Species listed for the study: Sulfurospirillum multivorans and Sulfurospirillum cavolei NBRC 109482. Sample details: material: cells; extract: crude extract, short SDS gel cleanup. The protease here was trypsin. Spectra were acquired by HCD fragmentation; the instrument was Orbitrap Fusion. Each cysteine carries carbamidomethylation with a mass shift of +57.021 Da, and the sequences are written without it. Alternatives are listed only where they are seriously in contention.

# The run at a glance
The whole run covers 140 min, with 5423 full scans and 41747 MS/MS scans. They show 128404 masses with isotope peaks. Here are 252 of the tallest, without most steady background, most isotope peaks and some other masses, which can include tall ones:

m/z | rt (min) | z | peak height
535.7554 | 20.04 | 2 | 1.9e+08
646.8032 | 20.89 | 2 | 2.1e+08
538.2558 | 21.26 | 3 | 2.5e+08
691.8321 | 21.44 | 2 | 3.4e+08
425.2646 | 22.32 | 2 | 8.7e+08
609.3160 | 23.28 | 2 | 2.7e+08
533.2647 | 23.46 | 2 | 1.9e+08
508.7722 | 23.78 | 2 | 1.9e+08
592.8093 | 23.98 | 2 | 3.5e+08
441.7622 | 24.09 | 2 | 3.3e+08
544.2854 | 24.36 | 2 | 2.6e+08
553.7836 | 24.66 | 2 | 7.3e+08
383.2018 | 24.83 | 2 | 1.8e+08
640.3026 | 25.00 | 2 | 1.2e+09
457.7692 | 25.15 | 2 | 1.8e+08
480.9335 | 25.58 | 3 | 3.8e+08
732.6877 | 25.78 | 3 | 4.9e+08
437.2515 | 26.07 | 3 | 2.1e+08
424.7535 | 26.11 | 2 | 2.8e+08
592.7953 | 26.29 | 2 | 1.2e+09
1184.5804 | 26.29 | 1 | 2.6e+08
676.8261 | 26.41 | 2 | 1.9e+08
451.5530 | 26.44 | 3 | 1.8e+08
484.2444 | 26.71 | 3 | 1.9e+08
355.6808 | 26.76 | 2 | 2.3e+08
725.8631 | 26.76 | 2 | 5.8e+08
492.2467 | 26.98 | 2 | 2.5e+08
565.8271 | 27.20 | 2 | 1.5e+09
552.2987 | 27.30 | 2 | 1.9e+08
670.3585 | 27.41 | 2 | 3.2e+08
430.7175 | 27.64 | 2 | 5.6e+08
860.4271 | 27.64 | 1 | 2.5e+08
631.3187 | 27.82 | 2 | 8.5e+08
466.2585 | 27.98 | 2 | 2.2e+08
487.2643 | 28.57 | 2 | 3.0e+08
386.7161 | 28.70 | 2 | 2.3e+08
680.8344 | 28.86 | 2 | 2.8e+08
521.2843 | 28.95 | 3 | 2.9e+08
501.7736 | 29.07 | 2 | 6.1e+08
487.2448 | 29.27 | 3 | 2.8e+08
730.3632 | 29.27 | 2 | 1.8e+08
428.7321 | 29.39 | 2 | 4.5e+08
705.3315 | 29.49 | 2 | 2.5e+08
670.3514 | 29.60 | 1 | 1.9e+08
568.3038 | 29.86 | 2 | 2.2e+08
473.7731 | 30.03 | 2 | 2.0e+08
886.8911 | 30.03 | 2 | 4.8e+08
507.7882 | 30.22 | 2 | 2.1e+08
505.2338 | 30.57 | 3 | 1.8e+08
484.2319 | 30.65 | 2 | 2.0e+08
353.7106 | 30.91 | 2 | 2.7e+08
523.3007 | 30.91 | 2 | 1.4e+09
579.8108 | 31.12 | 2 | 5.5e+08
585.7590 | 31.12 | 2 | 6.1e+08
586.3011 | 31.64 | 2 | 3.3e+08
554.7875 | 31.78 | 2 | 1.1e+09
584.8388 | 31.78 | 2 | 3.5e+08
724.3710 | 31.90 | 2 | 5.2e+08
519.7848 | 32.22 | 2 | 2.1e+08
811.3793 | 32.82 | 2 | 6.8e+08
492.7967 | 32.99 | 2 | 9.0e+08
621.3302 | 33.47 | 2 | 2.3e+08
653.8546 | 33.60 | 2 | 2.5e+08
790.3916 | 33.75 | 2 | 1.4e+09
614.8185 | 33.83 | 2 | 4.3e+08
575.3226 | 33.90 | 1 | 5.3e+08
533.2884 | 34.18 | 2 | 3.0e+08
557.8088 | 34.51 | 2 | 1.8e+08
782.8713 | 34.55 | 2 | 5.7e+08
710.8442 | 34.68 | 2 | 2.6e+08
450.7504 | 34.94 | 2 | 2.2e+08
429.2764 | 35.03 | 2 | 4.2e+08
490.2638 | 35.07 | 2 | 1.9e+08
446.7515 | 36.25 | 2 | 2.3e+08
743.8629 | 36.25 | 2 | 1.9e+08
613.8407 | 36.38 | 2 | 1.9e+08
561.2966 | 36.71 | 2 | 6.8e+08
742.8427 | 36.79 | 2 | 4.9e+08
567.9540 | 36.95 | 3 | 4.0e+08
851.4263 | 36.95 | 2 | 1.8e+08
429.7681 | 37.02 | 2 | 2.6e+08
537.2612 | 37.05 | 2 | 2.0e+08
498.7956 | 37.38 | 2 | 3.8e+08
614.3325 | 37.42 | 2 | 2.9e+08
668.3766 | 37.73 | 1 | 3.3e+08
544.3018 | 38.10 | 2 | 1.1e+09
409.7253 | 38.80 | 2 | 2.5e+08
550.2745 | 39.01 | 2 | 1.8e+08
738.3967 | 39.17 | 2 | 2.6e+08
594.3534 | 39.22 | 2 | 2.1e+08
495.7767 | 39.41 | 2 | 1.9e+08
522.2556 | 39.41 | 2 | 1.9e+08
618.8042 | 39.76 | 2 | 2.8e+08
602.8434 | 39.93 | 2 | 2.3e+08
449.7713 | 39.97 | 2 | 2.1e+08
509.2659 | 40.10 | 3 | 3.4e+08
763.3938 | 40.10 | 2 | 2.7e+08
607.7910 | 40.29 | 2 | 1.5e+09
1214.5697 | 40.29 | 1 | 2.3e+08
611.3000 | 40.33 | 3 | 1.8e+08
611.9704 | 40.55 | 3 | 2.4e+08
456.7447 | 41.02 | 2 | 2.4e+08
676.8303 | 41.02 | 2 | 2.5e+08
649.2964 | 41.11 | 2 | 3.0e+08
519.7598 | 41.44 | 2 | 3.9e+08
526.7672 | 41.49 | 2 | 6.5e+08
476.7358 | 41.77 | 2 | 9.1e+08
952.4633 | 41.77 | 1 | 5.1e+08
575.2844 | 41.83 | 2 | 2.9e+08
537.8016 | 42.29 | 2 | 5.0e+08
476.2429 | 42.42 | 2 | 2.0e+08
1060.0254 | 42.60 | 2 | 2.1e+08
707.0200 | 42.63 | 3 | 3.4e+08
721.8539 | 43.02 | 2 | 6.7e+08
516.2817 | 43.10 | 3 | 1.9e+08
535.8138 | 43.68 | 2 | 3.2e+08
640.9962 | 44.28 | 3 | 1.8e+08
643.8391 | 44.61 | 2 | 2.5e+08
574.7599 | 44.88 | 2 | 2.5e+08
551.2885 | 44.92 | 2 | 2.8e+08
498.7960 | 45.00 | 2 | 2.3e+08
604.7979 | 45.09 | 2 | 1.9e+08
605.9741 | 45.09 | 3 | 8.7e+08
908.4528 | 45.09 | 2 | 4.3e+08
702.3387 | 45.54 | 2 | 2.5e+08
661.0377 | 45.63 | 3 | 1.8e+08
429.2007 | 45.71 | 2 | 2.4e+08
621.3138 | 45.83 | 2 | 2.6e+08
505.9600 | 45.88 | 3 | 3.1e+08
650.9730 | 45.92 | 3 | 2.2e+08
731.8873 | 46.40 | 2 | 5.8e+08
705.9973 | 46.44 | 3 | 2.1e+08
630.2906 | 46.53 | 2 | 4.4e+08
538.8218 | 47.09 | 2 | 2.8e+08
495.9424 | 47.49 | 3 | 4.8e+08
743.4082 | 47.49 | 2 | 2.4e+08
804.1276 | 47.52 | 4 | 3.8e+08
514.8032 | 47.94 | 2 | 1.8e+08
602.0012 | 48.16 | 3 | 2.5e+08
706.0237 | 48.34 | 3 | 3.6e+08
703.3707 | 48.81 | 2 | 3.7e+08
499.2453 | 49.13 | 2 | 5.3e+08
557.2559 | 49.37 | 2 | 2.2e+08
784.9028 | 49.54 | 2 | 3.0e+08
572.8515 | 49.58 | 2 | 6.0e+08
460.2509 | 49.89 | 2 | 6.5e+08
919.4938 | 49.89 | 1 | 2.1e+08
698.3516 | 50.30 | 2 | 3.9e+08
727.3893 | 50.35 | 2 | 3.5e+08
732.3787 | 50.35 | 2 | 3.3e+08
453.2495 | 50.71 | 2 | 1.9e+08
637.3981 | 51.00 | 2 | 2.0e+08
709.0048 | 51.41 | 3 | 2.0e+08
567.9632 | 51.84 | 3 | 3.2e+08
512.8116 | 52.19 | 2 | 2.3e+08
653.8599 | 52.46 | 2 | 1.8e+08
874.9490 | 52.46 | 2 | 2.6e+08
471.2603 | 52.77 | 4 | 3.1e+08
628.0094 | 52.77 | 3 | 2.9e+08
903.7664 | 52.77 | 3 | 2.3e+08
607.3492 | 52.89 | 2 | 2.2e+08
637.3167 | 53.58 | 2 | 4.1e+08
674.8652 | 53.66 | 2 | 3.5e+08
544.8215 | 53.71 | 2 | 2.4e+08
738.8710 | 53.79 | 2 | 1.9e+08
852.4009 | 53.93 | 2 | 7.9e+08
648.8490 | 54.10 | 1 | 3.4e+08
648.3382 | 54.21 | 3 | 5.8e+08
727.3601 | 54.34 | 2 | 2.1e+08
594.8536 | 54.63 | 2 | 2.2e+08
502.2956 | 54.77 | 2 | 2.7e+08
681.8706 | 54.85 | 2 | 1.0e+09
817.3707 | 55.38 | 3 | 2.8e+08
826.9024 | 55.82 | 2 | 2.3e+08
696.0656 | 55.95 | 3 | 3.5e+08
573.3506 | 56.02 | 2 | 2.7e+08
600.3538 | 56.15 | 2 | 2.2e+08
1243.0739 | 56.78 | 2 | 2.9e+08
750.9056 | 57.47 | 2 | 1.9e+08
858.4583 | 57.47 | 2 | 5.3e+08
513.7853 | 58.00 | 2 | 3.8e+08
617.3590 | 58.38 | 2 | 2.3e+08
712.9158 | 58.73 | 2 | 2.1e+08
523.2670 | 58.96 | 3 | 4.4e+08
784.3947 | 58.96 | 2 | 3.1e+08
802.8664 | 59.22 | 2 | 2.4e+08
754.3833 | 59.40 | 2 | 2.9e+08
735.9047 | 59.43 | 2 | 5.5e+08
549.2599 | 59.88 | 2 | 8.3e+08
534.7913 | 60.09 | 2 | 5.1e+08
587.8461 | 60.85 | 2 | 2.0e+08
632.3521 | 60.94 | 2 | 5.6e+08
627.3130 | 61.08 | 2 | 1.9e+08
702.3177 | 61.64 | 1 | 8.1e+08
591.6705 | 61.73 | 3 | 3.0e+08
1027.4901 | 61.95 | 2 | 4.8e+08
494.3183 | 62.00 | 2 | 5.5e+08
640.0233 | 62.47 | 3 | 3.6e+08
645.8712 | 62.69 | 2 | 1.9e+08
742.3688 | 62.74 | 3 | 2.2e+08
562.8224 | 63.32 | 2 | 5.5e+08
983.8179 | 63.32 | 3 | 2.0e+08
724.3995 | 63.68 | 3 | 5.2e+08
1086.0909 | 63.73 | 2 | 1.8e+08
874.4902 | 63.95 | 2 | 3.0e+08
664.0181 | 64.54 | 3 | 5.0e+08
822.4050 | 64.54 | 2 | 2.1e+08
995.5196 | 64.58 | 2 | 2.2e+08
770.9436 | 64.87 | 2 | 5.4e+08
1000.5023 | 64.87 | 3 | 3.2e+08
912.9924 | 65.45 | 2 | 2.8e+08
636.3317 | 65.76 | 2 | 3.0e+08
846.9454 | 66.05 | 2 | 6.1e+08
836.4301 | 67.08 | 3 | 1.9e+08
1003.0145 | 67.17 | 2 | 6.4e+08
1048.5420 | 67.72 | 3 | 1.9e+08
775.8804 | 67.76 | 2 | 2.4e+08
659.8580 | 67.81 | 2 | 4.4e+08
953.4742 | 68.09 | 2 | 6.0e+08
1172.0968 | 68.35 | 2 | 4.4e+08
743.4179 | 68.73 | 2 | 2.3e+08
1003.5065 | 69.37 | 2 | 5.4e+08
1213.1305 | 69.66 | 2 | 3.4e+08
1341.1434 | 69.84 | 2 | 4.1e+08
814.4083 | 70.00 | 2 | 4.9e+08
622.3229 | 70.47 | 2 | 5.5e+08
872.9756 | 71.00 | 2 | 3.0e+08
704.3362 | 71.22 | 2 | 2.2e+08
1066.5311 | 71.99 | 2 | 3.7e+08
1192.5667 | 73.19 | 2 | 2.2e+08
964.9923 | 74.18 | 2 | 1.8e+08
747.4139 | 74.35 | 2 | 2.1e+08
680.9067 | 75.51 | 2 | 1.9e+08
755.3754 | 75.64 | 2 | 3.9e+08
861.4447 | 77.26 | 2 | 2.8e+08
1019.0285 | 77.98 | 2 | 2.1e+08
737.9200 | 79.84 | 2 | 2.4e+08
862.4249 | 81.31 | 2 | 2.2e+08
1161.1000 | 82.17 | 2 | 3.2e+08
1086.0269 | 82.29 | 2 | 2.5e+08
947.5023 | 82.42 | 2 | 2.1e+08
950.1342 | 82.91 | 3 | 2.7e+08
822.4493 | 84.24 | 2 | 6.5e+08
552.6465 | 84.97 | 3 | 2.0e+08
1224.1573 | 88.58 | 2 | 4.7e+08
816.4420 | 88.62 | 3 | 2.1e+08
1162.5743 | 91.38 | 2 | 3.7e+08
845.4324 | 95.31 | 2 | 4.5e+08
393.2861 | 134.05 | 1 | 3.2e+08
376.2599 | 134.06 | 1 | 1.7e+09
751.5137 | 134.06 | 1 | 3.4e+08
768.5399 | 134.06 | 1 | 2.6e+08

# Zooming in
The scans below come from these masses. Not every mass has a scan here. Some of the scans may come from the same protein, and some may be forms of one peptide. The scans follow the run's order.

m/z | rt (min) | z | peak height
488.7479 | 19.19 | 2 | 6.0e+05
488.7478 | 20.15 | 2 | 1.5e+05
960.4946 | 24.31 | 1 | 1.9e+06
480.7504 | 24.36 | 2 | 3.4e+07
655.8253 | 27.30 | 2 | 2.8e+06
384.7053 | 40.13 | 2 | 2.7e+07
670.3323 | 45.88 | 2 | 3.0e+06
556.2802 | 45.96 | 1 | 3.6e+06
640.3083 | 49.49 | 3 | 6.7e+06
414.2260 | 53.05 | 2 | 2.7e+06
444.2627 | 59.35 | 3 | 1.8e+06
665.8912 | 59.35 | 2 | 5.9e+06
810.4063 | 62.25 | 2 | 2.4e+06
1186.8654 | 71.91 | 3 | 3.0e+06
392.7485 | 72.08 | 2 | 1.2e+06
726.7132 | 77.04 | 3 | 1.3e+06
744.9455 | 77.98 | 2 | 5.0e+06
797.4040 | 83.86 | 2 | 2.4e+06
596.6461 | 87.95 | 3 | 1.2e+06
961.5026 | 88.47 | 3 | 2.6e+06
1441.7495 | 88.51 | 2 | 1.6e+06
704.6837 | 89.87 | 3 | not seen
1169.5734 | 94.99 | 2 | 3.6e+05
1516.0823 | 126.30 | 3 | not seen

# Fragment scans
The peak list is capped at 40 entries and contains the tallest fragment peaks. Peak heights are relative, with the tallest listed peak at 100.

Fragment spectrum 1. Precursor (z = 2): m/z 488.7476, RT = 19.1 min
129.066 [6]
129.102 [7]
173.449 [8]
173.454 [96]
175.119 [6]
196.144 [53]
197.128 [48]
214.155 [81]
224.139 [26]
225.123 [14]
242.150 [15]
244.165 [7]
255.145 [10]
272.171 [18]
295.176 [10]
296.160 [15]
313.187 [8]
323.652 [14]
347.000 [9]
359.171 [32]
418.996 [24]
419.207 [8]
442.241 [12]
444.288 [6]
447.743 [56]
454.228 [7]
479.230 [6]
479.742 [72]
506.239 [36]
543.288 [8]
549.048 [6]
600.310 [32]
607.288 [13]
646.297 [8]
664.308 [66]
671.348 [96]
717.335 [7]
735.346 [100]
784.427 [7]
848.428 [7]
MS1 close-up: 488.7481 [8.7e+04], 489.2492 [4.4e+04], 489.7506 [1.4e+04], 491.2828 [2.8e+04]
Rank 1: QLAGTSM(ox)PR
Confidence: firm, 99%
Source protein: Ubiquinol cytochrome c oxidoreductase, cytochrome C1 subunit (SMUL_2523, A0AA86AQF5)
Fragment annotation:
* 129.066 = int AG
* 175.119 = y1
* 214.155 = a2
* 224.139 = b2-H2O
* 225.123 = b2-NH3
* 242.150 = b2
* 255.145 = y2-NH3
* 272.171 = y2
* 295.176 = b3-H2O
* 296.160 = b3-NH3
* 313.187 = b3
* 323.652 = y6-H2O^2
* 359.171 = y7-H2O^2
* 419.207 = y3
* 442.241 = y4-CH4SO
* 454.228 = b5-NH3
* 479.742 = p-H2O^2
* 506.239 = y4
* 543.288 = y5-CH4SO
* 600.310 = y6-CH4SO
* 607.288 = y5
* 646.297 = y6-H2O
* 664.308 = y6
* 671.348 = y7-CH4SO
* 717.335 = y7-H2O
* 735.346 = y7
* 784.427 = y8-CH4SO
* 848.428 = y8

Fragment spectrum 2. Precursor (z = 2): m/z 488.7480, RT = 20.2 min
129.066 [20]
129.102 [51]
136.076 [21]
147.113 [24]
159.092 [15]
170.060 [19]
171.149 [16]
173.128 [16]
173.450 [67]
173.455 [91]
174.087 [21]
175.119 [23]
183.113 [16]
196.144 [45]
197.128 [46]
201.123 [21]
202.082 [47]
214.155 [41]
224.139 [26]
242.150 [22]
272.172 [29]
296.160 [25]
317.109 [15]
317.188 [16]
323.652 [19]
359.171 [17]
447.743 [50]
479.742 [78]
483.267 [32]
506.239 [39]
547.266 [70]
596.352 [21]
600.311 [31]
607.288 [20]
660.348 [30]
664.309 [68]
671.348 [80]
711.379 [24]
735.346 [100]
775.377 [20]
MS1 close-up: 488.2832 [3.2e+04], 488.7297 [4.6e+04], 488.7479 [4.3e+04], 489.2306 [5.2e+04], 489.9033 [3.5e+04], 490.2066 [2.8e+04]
Same precursor as scan 1. Shared peaks include that scan's b2, y1, y2, y4, y5, y6 and y7.
Rank 1: QLAGTSM(ox)PR
Confidence: firm, 99%
Source protein: Ubiquinol cytochrome c oxidoreductase, cytochrome C1 subunit (SMUL_2523, A0AA86AQF5)
Fragment annotation:
* 175.119 = y1
* 214.155 = a2
* 224.139 = b2-H2O
* 242.150 = b2
* 272.172 = y2
* 296.160 = b3-NH3
* 323.652 = y6-H2O^2
* 359.171 = y7-H2O^2
* 479.742 = p-H2O^2
* 506.239 = y4
* 600.311 = y6-CH4SO
* 607.288 = y5
* 664.309 = y6
* 671.348 = y7-CH4SO
* 735.346 = y7

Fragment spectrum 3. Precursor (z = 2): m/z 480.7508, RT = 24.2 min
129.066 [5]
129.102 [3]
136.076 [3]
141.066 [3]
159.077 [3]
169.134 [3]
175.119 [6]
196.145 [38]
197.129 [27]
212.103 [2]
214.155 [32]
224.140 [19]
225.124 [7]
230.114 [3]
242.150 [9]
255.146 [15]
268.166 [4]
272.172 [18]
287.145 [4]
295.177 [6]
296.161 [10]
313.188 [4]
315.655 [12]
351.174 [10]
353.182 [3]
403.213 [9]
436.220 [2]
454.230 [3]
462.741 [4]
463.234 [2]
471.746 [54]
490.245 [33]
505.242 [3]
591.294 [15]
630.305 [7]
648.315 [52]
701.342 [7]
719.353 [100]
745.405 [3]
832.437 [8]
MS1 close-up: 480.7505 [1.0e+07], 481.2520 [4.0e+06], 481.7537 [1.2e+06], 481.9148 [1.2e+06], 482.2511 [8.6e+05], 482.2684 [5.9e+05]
Compared with scan 1, this peptide measures about 15.99 Da lighter. Recurring here: that scan's b2, b3, y1 and y2. Moved by the same mass: that scan's y3 to 403.213, y4 to 490.245, y5 to 591.294, y6 to 648.315, y7 to 719.353.
Rank 1: QLAGTSMPR
Confidence: firm, 99%
Source protein: Ubiquinol cytochrome c oxidoreductase, cytochrome C1 subunit (SMUL_2523, A0AA86AQF5)
Fragment annotation:
* 129.066 = int AG
* 141.066 = int GT-H2O
* 159.077 = int GT
* 175.119 = y1
* 212.103 = int AGT-H2O
* 214.155 = a2
* 224.140 = b2-H2O
* 225.124 = b2-NH3
* 230.114 = int AGT
* 242.150 = b2
* 255.146 = y2-NH3
* 272.172 = y2
* 287.145 = y5-H2O^2
* 295.177 = b3-H2O
* 296.161 = b3-NH3
* 313.188 = b3
* 315.655 = y6-H2O^2
* 351.174 = y7-H2O^2
* 353.182 = b4-NH3
* 403.213 = y3
* 454.230 = b5-NH3
* 471.746 = p-H2O^2
* 490.245 = y4
* 591.294 = y5
* 630.305 = y6-H2O
* 648.315 = y6
* 701.342 = y7-H2O
* 719.353 = y7
* 832.437 = y8

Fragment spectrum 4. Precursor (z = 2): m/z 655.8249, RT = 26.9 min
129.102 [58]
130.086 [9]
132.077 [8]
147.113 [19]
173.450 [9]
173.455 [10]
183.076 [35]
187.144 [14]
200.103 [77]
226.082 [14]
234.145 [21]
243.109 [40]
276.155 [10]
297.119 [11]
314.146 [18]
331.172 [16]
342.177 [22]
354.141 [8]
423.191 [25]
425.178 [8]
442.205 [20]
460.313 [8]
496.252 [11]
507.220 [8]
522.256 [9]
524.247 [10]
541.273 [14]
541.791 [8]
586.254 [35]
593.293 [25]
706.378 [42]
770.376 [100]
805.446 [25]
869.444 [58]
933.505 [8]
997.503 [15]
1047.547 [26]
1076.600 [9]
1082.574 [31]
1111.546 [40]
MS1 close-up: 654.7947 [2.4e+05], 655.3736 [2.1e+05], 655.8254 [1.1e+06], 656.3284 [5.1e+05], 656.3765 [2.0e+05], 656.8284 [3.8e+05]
Rank 1: AQNQVIAYM(ox)EK
Confidence: firm, 99%
Source protein: Ubiquinol cytochrome c oxidoreductase, cytochrome C1 subunit (SMUL_2523, A0AA86AQF5)
Fragment annotation:
* 129.102 = y1-H2O
* 130.086 = y1-NH3
* 147.113 = y1
* 183.076 = b2-NH3
* 200.103 = b2
* 243.109 = int QN
* 276.155 = y2
* 297.119 = b3-NH3
* 314.146 = b3
* 342.177 = int NQV
* 423.191 = y3
* 425.178 = b4-NH3
* 442.205 = b4
* 522.256 = y4-CH4SO
* 524.247 = b5-NH3
* 541.273 = b5
* 586.254 = y4
* 593.293 = y5-CH4SO
* 706.378 = y6-CH4SO
* 770.376 = y6
* 805.446 = y7-CH4SO
* 869.444 = y7
* 933.505 = y8-CH4SO
* 997.503 = y8
* 1047.547 = y9-CH4SO
* 1111.546 = y9

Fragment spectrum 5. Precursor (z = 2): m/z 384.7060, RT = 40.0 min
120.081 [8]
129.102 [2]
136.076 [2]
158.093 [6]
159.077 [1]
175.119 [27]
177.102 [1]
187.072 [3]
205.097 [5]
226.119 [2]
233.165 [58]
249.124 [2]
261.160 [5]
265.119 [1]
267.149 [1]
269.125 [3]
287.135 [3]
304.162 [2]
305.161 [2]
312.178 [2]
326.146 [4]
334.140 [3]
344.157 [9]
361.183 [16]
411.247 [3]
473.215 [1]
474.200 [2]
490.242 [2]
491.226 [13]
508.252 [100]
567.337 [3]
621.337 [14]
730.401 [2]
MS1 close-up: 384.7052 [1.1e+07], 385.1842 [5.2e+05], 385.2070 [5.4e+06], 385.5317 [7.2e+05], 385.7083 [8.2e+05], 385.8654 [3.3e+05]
Rank 1: not identified

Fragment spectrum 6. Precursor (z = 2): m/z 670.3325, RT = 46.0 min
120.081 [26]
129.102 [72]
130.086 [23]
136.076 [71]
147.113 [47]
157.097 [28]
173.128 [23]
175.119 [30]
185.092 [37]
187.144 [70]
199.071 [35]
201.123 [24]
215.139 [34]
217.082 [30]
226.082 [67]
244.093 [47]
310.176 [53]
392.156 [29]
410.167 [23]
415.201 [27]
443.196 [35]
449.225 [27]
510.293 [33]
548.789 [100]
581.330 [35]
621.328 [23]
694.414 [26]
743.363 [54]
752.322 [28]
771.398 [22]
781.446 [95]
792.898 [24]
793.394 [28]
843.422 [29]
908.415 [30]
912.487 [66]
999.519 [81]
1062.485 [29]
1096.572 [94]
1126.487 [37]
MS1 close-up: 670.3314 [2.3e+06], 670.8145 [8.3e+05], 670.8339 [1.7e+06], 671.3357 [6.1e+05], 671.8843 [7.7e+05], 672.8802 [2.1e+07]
Rank 1: ENPSMSLATVYK
Confidence: firm, 99%
Source protein: Peroxide-responsive repressor PerR (perR, A0AA86AKK5)
Fragment annotation:
* 129.102 = y1-H2O
* 130.086 = y1-NH3
* 136.076 = imm(Y)
* 147.113 = y1
* 157.097 = int PS-CO
* 173.128 = int SL-CO
* 185.092 = int PS
* 201.123 = int SL
* 226.082 = b2-H2O
* 244.093 = b2
* 310.176 = y2
* 410.167 = b4-H2O
* 510.293 = y4
* 548.789 = y10^2
* 581.330 = y5
* 694.414 = y6
* 781.446 = y7
* 912.487 = y8
* 999.519 = y9
* 1096.572 = y10

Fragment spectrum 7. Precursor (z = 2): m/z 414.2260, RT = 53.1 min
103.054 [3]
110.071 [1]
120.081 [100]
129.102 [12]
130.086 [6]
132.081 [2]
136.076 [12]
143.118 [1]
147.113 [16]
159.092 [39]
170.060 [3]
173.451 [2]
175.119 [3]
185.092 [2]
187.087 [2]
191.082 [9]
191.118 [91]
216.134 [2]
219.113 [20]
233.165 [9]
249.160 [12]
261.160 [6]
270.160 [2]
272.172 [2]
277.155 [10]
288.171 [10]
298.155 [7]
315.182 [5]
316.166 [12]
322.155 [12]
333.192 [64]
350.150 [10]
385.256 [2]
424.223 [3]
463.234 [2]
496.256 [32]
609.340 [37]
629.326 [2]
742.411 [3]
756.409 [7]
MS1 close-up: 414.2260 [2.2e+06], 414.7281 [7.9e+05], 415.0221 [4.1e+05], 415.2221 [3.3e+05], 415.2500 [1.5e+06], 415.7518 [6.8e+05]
Rank 1: AMLVEHK
Confidence: speculative, 30%
Source protein: a variant or close relative of Ubiquinol cytochrome c oxidoreductase, cytochrome C1 subunit (SMUL_2523, A0AA86AQF5), if the peptide is right
Fragment annotation:
* 110.071 = imm(H)
* 129.102 = y1-H2O
* 130.086 = y1-NH3
* 147.113 = y1
* 288.171 = a3
* 298.155 = b3-H2O
* 316.166 = b3
* 756.409 = y6

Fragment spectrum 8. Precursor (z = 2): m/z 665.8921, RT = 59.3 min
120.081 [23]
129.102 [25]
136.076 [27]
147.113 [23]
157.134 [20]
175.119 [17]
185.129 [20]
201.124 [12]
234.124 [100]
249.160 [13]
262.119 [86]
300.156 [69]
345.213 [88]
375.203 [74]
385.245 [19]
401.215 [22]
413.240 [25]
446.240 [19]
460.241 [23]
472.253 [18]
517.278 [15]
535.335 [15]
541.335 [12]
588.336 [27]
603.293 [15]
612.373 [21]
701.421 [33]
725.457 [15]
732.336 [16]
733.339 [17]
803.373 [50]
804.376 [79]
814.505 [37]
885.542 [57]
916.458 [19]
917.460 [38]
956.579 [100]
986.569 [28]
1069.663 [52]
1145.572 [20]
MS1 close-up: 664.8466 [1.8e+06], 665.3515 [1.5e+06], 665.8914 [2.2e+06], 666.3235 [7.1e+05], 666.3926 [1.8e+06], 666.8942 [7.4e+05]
Rank 1: NFLAALIKDPTK
Confidence: firm, 99%
Source protein: Ubiquinol cytochrome c oxidoreductase, cytochrome C1 subunit (SMUL_2523, A0AA86AQF5)
Fragment annotation:
* 120.081 = imm(F)
* 129.102 = y1-H2O
* 147.113 = y1
* 234.124 = a2
* 262.119 = b2
* 345.213 = y3
* 375.203 = b3
* 446.240 = b4
* 460.241 = y4
* 517.278 = b5
* 535.335 = y10^2
* 588.336 = y5
* 701.421 = y6
* 814.505 = y7
* 885.542 = y8
* 956.579 = y9
* 986.569 = b9
* 1069.663 = y10
Probably mixed in: IADLIAEMAPER/2 at m/z 664.85, with y1 175.119, b2 185.129, b3 300.156, y3 401.215, b4 413.240, y4 472.253, y5 603.293, y6 732.336, y7 803.373, y8 916.458

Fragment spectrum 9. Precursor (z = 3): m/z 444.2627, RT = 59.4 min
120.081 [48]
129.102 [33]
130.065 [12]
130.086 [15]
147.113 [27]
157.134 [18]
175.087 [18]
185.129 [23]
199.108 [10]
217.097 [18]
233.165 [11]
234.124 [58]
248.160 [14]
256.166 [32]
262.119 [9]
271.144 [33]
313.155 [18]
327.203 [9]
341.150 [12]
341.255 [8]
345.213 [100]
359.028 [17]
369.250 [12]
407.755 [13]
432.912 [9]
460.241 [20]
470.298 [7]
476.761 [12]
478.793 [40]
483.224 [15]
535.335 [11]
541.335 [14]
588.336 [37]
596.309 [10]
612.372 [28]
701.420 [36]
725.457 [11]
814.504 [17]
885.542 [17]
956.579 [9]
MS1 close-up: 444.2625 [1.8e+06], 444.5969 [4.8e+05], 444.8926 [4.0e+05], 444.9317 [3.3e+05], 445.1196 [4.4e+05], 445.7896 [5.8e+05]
Same neutral mass as scan 8, in a different charge state and at about the same time. Recurring here: scan 8's y3, y4, y5, y6, y7, y8, y9 and y10^2.
Rank 1: NFLAALIKDPTK
Confidence: firm, 99%
Source protein: Ubiquinol cytochrome c oxidoreductase, cytochrome C1 subunit (SMUL_2523, A0AA86AQF5)
Fragment annotation:
* 120.081 = imm(F)
* 129.102 = y1-H2O
* 130.086 = y1-NH3
* 147.113 = y1
* 157.134 = int LA-CO
* 185.129 = int LA
* 199.108 = int PT
* 234.124 = a2
* 248.160 = y2
* 256.166 = int LAA
* 262.119 = b2
* 327.203 = y3-H2O
* 345.213 = y3
* 369.250 = int LAAL
* 407.755 = y7^2
* 460.241 = y4
* 470.298 = int LIKD
* 478.793 = y9^2
* 535.335 = y10^2
* 588.336 = y5
* 701.420 = y6
* 814.504 = y7
* 885.542 = y8
* 956.579 = y9

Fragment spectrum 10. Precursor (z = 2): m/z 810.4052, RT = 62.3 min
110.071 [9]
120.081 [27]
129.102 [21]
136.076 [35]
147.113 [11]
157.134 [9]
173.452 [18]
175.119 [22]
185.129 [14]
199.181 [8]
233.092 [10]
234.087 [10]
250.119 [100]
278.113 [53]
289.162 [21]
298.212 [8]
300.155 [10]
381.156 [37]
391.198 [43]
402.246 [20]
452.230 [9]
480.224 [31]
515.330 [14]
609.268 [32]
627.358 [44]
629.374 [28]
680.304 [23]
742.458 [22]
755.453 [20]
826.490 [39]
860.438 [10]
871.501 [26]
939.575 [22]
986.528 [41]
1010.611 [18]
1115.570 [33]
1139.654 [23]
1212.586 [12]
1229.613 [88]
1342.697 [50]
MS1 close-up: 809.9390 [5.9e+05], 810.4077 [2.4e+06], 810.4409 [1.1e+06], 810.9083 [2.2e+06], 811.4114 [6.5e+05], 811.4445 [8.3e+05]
Rank 1: NYLNEDELNLLNR
Confidence: firm, 99%
Source protein: DNA-binding protein (SMUL_1372, A0AA86DY06)
Fragment annotation:
* 136.076 = imm(Y)
* 175.119 = y1
* 250.119 = a2
* 278.113 = b2
* 289.162 = y2
* 391.198 = b3
* 402.246 = y3
* 515.330 = y4
* 629.374 = y5
* 742.458 = y6
* 871.501 = y7
* 986.528 = y8
* 1115.570 = y9
* 1212.586 = y10-NH3
* 1229.613 = y10
* 1342.697 = y11

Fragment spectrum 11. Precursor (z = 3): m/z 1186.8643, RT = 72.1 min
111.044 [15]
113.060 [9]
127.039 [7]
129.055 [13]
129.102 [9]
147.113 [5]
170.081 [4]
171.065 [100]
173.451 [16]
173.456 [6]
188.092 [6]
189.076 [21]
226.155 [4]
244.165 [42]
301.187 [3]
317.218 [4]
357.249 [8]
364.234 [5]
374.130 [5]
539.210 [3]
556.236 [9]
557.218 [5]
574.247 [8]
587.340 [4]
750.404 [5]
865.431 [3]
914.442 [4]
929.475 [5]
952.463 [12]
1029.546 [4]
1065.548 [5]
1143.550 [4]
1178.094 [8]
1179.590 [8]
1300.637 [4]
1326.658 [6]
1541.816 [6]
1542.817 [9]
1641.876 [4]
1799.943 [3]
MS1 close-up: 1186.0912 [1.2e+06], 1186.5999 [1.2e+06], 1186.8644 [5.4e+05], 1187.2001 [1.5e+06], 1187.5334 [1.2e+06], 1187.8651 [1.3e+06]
Rank 1: unassigned

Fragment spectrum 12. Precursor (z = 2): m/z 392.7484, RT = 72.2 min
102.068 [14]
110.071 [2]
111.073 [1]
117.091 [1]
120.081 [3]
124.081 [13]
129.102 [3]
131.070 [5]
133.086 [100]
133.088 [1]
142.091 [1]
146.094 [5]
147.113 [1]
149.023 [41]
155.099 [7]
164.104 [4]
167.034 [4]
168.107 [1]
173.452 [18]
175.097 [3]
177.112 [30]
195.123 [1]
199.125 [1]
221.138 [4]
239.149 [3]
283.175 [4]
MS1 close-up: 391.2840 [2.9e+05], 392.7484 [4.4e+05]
Rank 1: unassigned

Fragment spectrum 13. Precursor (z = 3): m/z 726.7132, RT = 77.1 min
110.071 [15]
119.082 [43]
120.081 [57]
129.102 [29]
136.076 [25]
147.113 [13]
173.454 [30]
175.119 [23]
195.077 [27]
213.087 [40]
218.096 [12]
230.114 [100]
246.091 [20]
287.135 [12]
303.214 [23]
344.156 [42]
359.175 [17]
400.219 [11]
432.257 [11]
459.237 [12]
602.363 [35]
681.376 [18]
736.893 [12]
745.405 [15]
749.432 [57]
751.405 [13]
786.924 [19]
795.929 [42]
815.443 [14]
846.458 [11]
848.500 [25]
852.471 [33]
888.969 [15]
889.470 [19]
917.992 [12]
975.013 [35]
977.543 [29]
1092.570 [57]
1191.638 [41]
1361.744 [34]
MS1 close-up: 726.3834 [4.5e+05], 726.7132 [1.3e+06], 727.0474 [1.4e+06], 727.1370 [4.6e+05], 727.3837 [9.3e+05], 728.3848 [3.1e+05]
Rank 1: TQNMLTQGLVDEVFGLEKR
Confidence: firm, 99%
Source protein: tRNA dimethylallyltransferase (miaA, A0AA86AIU3)
Fragment annotation:
* 120.081 = imm(F)
* 175.119 = y1
* 213.087 = b2-NH3
* 218.096 = int NM-CO
* 230.114 = b2
* 246.091 = int NM
* 287.135 = int TQG
* 303.214 = y2
* 344.156 = b3
* 359.175 = int NML
* 400.219 = int LTQG
* 432.257 = y3
* 602.363 = y5
* 681.376 = y12^2
* 736.893 = y13-NH3^2
* 745.405 = y13^2
* 749.432 = y6
* 786.924 = y14-H2O^2
* 795.929 = y14^2
* 848.500 = y7
* 852.471 = y15^2
* 917.992 = y16^2
* 975.013 = y17^2
* 977.543 = y8
* 1092.570 = y9
* 1191.638 = y10
* 1361.744 = y12

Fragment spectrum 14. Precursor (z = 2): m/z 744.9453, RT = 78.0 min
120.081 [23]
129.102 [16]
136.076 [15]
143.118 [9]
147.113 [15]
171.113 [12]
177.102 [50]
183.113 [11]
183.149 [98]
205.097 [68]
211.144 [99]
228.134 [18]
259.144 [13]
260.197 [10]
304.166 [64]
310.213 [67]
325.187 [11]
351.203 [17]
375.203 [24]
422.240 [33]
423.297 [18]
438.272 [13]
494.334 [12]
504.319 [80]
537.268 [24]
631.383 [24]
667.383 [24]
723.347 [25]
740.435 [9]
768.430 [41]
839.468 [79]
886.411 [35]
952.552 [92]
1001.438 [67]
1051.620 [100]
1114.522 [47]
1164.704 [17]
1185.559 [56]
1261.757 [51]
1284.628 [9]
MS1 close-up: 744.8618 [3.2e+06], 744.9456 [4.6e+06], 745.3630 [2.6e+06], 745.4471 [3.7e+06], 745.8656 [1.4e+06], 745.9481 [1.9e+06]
Rank 1: GAVPIVLATYPFLK
Confidence: firm, 99%
Source protein: Na+/H+ or K+/H+ antiporter (SMUL_2829, A0AA86E3Q6)
Fragment annotation:
* 120.081 = imm(F)
* 129.102 = y1-H2O
* 136.076 = imm(Y)
* 143.118 = int AV-CO
* 147.113 = y1
* 171.113 = int AV
* 183.149 = int PI-CO
* 211.144 = int PI
* 228.134 = b3
* 260.197 = y2
* 310.213 = int VPI
* 325.187 = b4
* 423.297 = int PIVL
* 438.272 = b5
* 494.334 = int PIVLA
* 504.319 = y4
* 631.383 = y11^2
* 667.383 = y5
* 768.430 = y6
* 839.468 = y7
* 952.552 = y8
* 1051.620 = y9
* 1164.704 = y10
* 1261.757 = y11
Probably mixed in: GFVALDYWDAGFK/2 at m/z 744.86, with b2 205.097, b3 304.166, y3 351.203, b4 375.203, y4 422.240, y5 537.268, y6 723.347, y7 886.411, y8 1001.438, y9 1114.522, y10 1185.559, y11 1284.628

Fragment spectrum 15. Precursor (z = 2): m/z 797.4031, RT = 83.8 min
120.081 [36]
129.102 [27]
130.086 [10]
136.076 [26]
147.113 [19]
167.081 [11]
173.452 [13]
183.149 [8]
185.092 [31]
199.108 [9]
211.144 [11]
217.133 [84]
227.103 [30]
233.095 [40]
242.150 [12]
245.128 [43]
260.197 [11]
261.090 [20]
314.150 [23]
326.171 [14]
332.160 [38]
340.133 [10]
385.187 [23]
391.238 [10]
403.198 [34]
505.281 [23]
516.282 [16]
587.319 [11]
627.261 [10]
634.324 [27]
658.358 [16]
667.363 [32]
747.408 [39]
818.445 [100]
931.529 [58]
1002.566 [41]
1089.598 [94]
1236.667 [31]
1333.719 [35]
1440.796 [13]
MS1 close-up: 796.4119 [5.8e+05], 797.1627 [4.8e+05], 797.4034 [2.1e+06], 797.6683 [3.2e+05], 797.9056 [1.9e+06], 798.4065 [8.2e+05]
Rank 1: EMPFSAIALENMLK
Confidence: firm, 99%
Source protein: Flavin prenyltransferase UbiX (ubiX, A0AA86DY87)
Fragment annotation:
* 120.081 = imm(F)
* 129.102 = y1-H2O
* 130.086 = y1-NH3
* 147.113 = y1
* 217.133 = int PF-CO
* 233.095 = a2
* 245.128 = int PF
* 260.197 = y2
* 261.090 = b2
* 314.150 = int PFS-H2O
* 332.160 = int PFS
* 340.133 = b3-H2O
* 391.238 = y3
* 403.198 = int PFSA
* 505.281 = y4
* 516.282 = int PFSAI
* 587.319 = int PFSAIA
* 634.324 = y5
* 658.358 = y12-H2O^2
* 667.363 = y12^2
* 747.408 = y6
* 818.445 = y7
* 931.529 = y8
* 1002.566 = y9
* 1089.598 = y10
* 1236.667 = y11
* 1333.719 = y12

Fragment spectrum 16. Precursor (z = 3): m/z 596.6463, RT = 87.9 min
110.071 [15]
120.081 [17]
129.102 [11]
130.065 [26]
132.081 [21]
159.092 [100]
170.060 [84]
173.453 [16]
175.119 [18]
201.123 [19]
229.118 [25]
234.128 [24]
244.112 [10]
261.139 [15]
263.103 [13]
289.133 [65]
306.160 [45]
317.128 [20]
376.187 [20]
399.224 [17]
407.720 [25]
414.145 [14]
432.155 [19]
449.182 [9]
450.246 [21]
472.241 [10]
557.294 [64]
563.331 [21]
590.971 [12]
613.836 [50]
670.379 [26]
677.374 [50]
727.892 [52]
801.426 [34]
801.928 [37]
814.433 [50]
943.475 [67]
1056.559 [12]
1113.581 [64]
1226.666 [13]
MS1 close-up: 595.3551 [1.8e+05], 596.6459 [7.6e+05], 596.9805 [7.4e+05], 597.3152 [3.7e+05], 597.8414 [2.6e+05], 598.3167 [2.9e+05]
Rank 1: WFDLLGIEHNLFQR
Confidence: firm, 99%
Source protein: Flavin prenyltransferase UbiX (ubiX, A0AA86DY87)
Fragment annotation:
* 110.071 = imm(H)
* 120.081 = imm(F)
* 159.092 = imm(W)
* 175.119 = y1
* 201.123 = int DL-CO
* 229.118 = int DL
* 263.103 = int FD
* 306.160 = a2
* 376.187 = int FDL
* 399.224 = int DLLG
* 407.720 = y6^2
* 449.182 = b3
* 450.246 = y3
* 472.241 = y7^2
* 557.294 = y9^2
* 563.331 = y4
* 590.971 = p-NH3^3
* 613.836 = y10^2
* 670.379 = y11^2
* 677.374 = y5
* 727.892 = y12^2
* 801.426 = y13^2
* 801.928 = y13^2 iso1
* 814.433 = y6
* 943.475 = y7
* 1056.559 = y8
* 1113.581 = y9
* 1226.666 = y10

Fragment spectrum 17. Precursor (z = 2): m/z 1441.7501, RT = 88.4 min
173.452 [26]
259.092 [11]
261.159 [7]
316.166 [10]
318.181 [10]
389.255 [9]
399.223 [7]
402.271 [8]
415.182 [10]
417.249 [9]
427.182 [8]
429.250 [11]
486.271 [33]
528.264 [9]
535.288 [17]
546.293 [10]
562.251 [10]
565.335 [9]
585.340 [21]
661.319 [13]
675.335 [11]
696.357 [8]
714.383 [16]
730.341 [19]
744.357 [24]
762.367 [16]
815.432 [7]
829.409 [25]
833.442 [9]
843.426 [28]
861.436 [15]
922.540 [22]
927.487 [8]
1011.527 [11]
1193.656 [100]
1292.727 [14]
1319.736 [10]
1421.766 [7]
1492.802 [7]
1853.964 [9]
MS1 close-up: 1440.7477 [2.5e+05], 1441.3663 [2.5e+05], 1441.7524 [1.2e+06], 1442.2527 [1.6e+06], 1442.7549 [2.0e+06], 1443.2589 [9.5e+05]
Rank 1: FLGVEESVPAPYTAEVPSSPLFYAALK
Confidence: firm, 99%
Source protein: Na+/H+ or K+/H+ antiporter (SMUL_2829, A0AA86E3Q6)
Fragment annotation:
* 259.092 = int EE
* 261.159 = b2
* 318.181 = b3
* 389.255 = a4
* 399.223 = int LGVE
* 402.271 = y4
* 415.182 = int GVEE
* 417.249 = b4
* 546.293 = b5
* 562.251 = int PYTAE
* 565.335 = y5
* 661.319 = int PYTAEV
* 675.335 = b6
* 744.357 = b7-H2O
* 762.367 = b7
* 833.442 = a8
* 843.426 = b8-H2O
* 861.436 = b8
* 922.540 = y8
* 927.487 = y17^2
* 1011.527 = y19^2
* 1193.656 = y11
* 1292.727 = y12
* 1421.766 = y13
* 1492.802 = y14
* 1853.964 = y17

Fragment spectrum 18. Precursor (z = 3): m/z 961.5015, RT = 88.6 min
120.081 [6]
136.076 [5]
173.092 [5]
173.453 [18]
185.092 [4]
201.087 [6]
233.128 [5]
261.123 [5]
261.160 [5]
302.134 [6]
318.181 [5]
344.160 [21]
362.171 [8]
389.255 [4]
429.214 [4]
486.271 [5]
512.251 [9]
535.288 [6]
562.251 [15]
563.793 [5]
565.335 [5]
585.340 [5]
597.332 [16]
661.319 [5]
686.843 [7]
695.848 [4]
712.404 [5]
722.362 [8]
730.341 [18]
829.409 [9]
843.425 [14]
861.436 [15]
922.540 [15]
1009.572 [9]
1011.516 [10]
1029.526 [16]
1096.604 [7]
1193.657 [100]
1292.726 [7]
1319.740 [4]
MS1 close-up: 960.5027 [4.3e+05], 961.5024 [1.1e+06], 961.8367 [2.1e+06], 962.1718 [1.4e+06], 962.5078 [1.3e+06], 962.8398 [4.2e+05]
The same neutral mass as scan 17, in a different charge state and at about the same time. Shared peaks include scan 17's b2, b3, b8, y5, y8, y11 and y12.
Rank 1: FLGVEESVPAPYTAEVPSSPLFYAALK
Confidence: good, 90%
Source protein: Na+/H+ or K+/H+ antiporter (SMUL_2829, A0AA86E3Q6)
Fragment annotation:
* 120.081 = imm(F)
* 136.076 = imm(Y)
* 173.092 = int TA
* 185.092 = int PS
* 201.087 = int AE
* 233.128 = int PY-CO
* 261.123 = int PY
* 261.160 = b2
* 302.134 = int TAE
* 318.181 = b3
* 344.160 = int PYT-H2O
* 362.171 = int PYT
* 429.214 = int PAPY
* 562.251 = int PYTAE
* 565.335 = y5
* 597.332 = y11^2
* 661.319 = int PYTAEV
* 712.404 = y6
* 843.425 = b8-H2O
* 861.436 = b8
* 922.540 = y8
* 1009.572 = y9
* 1029.526 = b10
* 1096.604 = y10
* 1193.657 = y11
* 1292.726 = y12

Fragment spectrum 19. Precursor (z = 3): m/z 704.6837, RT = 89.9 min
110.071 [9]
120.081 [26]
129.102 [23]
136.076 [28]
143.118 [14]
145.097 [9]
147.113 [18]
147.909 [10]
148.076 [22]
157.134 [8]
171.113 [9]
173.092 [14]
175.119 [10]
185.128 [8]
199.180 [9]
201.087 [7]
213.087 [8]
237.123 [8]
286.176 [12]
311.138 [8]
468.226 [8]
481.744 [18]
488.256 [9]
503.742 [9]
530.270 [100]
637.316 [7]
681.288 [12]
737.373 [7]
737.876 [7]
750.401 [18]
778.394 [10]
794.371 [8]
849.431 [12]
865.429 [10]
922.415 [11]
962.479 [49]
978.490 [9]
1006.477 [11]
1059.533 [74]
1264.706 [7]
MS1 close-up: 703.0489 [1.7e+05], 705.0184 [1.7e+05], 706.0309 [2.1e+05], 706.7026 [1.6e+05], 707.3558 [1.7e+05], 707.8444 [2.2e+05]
Rank 1: TALMAYMGTLPPDLSMMIR
Confidence: firm, 99%
Source protein: Ubiquinol cytochrome c oxidoreductase, cytochrome C1 subunit (SMUL_2523, A0AA86AQF5)
Fragment annotation:
* 136.076 = imm(Y)
* 145.097 = a2
* 157.134 = int AL-CO
* 173.092 = b2
* 175.119 = y1
* 185.128 = int AL
* 213.087 = int PD
* 286.176 = b3
* 481.744 = y8^2
* 488.256 = b5
* 530.270 = y9^2
* 637.316 = y5
* 750.401 = y6
* 865.429 = y7
* 922.415 = b9-H2O
* 962.479 = y8
* 1059.533 = y9

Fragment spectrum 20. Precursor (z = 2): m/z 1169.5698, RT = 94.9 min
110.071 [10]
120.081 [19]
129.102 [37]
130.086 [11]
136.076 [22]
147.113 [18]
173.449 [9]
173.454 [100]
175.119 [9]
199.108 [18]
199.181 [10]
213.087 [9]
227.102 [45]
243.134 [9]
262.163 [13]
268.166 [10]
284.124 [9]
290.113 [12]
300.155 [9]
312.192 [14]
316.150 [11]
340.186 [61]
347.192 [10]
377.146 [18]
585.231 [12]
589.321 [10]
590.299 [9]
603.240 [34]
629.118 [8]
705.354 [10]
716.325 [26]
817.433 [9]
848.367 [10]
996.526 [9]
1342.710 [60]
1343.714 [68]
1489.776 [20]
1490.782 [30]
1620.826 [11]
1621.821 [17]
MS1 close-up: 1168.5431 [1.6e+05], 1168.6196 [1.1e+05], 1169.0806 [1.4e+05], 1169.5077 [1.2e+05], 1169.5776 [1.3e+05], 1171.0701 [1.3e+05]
Rank 1: unassigned

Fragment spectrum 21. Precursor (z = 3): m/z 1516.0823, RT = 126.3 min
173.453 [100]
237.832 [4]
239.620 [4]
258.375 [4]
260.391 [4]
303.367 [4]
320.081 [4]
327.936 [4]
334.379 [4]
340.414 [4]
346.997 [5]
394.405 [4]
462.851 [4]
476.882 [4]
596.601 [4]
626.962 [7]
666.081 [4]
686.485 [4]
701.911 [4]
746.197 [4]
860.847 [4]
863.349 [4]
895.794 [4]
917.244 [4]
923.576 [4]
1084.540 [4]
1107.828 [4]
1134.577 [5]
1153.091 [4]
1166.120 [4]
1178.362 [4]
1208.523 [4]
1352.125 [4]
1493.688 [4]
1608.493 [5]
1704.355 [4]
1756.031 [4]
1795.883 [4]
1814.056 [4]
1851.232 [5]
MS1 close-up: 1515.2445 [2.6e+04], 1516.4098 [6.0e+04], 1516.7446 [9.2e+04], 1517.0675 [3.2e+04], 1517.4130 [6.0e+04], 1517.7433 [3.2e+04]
Rank 1: not identified

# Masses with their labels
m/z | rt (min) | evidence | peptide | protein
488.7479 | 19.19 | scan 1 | QLAGTSM(ox)PR | Ubiquinol cytochrome c oxidoreductase, cytochrome C1 subunit (A0AA86AQF5)
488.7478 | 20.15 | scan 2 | QLAGTSM(ox)PR | Ubiquinol cytochrome c oxidoreductase, cytochrome C1 subunit (A0AA86AQF5)
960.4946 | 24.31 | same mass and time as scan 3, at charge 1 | QLAGTSMPR | Ubiquinol cytochrome c oxidoreductase, cytochrome C1 subunit (A0AA86AQF5)
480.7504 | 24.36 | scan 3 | QLAGTSMPR | Ubiquinol cytochrome c oxidoreductase, cytochrome C1 subunit (A0AA86AQF5)
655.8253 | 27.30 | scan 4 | AQNQVIAYM(ox)EK | Ubiquinol cytochrome c oxidoreductase, cytochrome C1 subunit (A0AA86AQF5)
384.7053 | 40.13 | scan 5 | unlabelled | -
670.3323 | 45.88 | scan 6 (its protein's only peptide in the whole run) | ENPSMSLATVYK | perR (rests on one peptide)
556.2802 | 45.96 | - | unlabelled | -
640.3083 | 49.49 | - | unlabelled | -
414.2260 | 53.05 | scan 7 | AMLVEHK (only a guess) | a variant or close relative of Ubiquinol cytochrome c oxidoreductase, cytochrome C1 subunit (A0AA86AQF5), if the peptide is right
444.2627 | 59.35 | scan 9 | NFLAALIKDPTK | Ubiquinol cytochrome c oxidoreductase, cytochrome C1 subunit (A0AA86AQF5)
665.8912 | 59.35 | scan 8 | NFLAALIKDPTK | Ubiquinol cytochrome c oxidoreductase, cytochrome C1 subunit (A0AA86AQF5)
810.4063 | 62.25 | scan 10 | NYLNEDELNLLNR | DNA-binding protein (A0AA86DY06)
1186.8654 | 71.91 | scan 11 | unlabelled | -
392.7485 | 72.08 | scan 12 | unlabelled | -
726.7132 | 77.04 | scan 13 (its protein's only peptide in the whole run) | TQNMLTQGLVDEVFGLEKR | miaA (rests on one peptide)
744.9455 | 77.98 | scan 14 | GAVPIVLATYPFLK | Na+/H+ or K+/H+ antiporter (A0AA86E3Q6)
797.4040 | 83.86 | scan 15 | EMPFSAIALENMLK | ubiX
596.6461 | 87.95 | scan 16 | WFDLLGIEHNLFQR | ubiX
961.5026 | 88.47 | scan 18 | FLGVEESVPAPYTAEVPSSPLFYAALK | Na+/H+ or K+/H+ antiporter (A0AA86E3Q6)
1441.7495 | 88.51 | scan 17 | FLGVEESVPAPYTAEVPSSPLFYAALK | Na+/H+ or K+/H+ antiporter (A0AA86E3Q6)
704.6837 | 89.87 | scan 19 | TALMAYMGTLPPDLSMMIR | Ubiquinol cytochrome c oxidoreductase, cytochrome C1 subunit (A0AA86AQF5)
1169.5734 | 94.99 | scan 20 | unlabelled | -
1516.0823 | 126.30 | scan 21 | unlabelled | -

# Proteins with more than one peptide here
- Scans 1, 2, 3, 4, 8, 9 and 19: 4 peptides of Ubiquinol cytochrome c oxidoreductase, cytochrome C1 subunit (SMUL_2523, A0AA86AQF5). These scans cover residues 105-116, 190-208, 225-233 and 240-250 of its 289 residues. Scan 7 may belong here too.
- Scans 14, 17 and 18: 2 peptides of Na+/H+ or K+/H+ antiporter (SMUL_2829, A0AA86E3Q6). These scans cover residues 346-359 and 392-418 of its 490 residues.
- Scans 15 and 16: 2 peptides of Flavin prenyltransferase UbiX (ubiX, A0AA86DY87). These scans cover residues 112-125 and 158-171 of its 175 residues.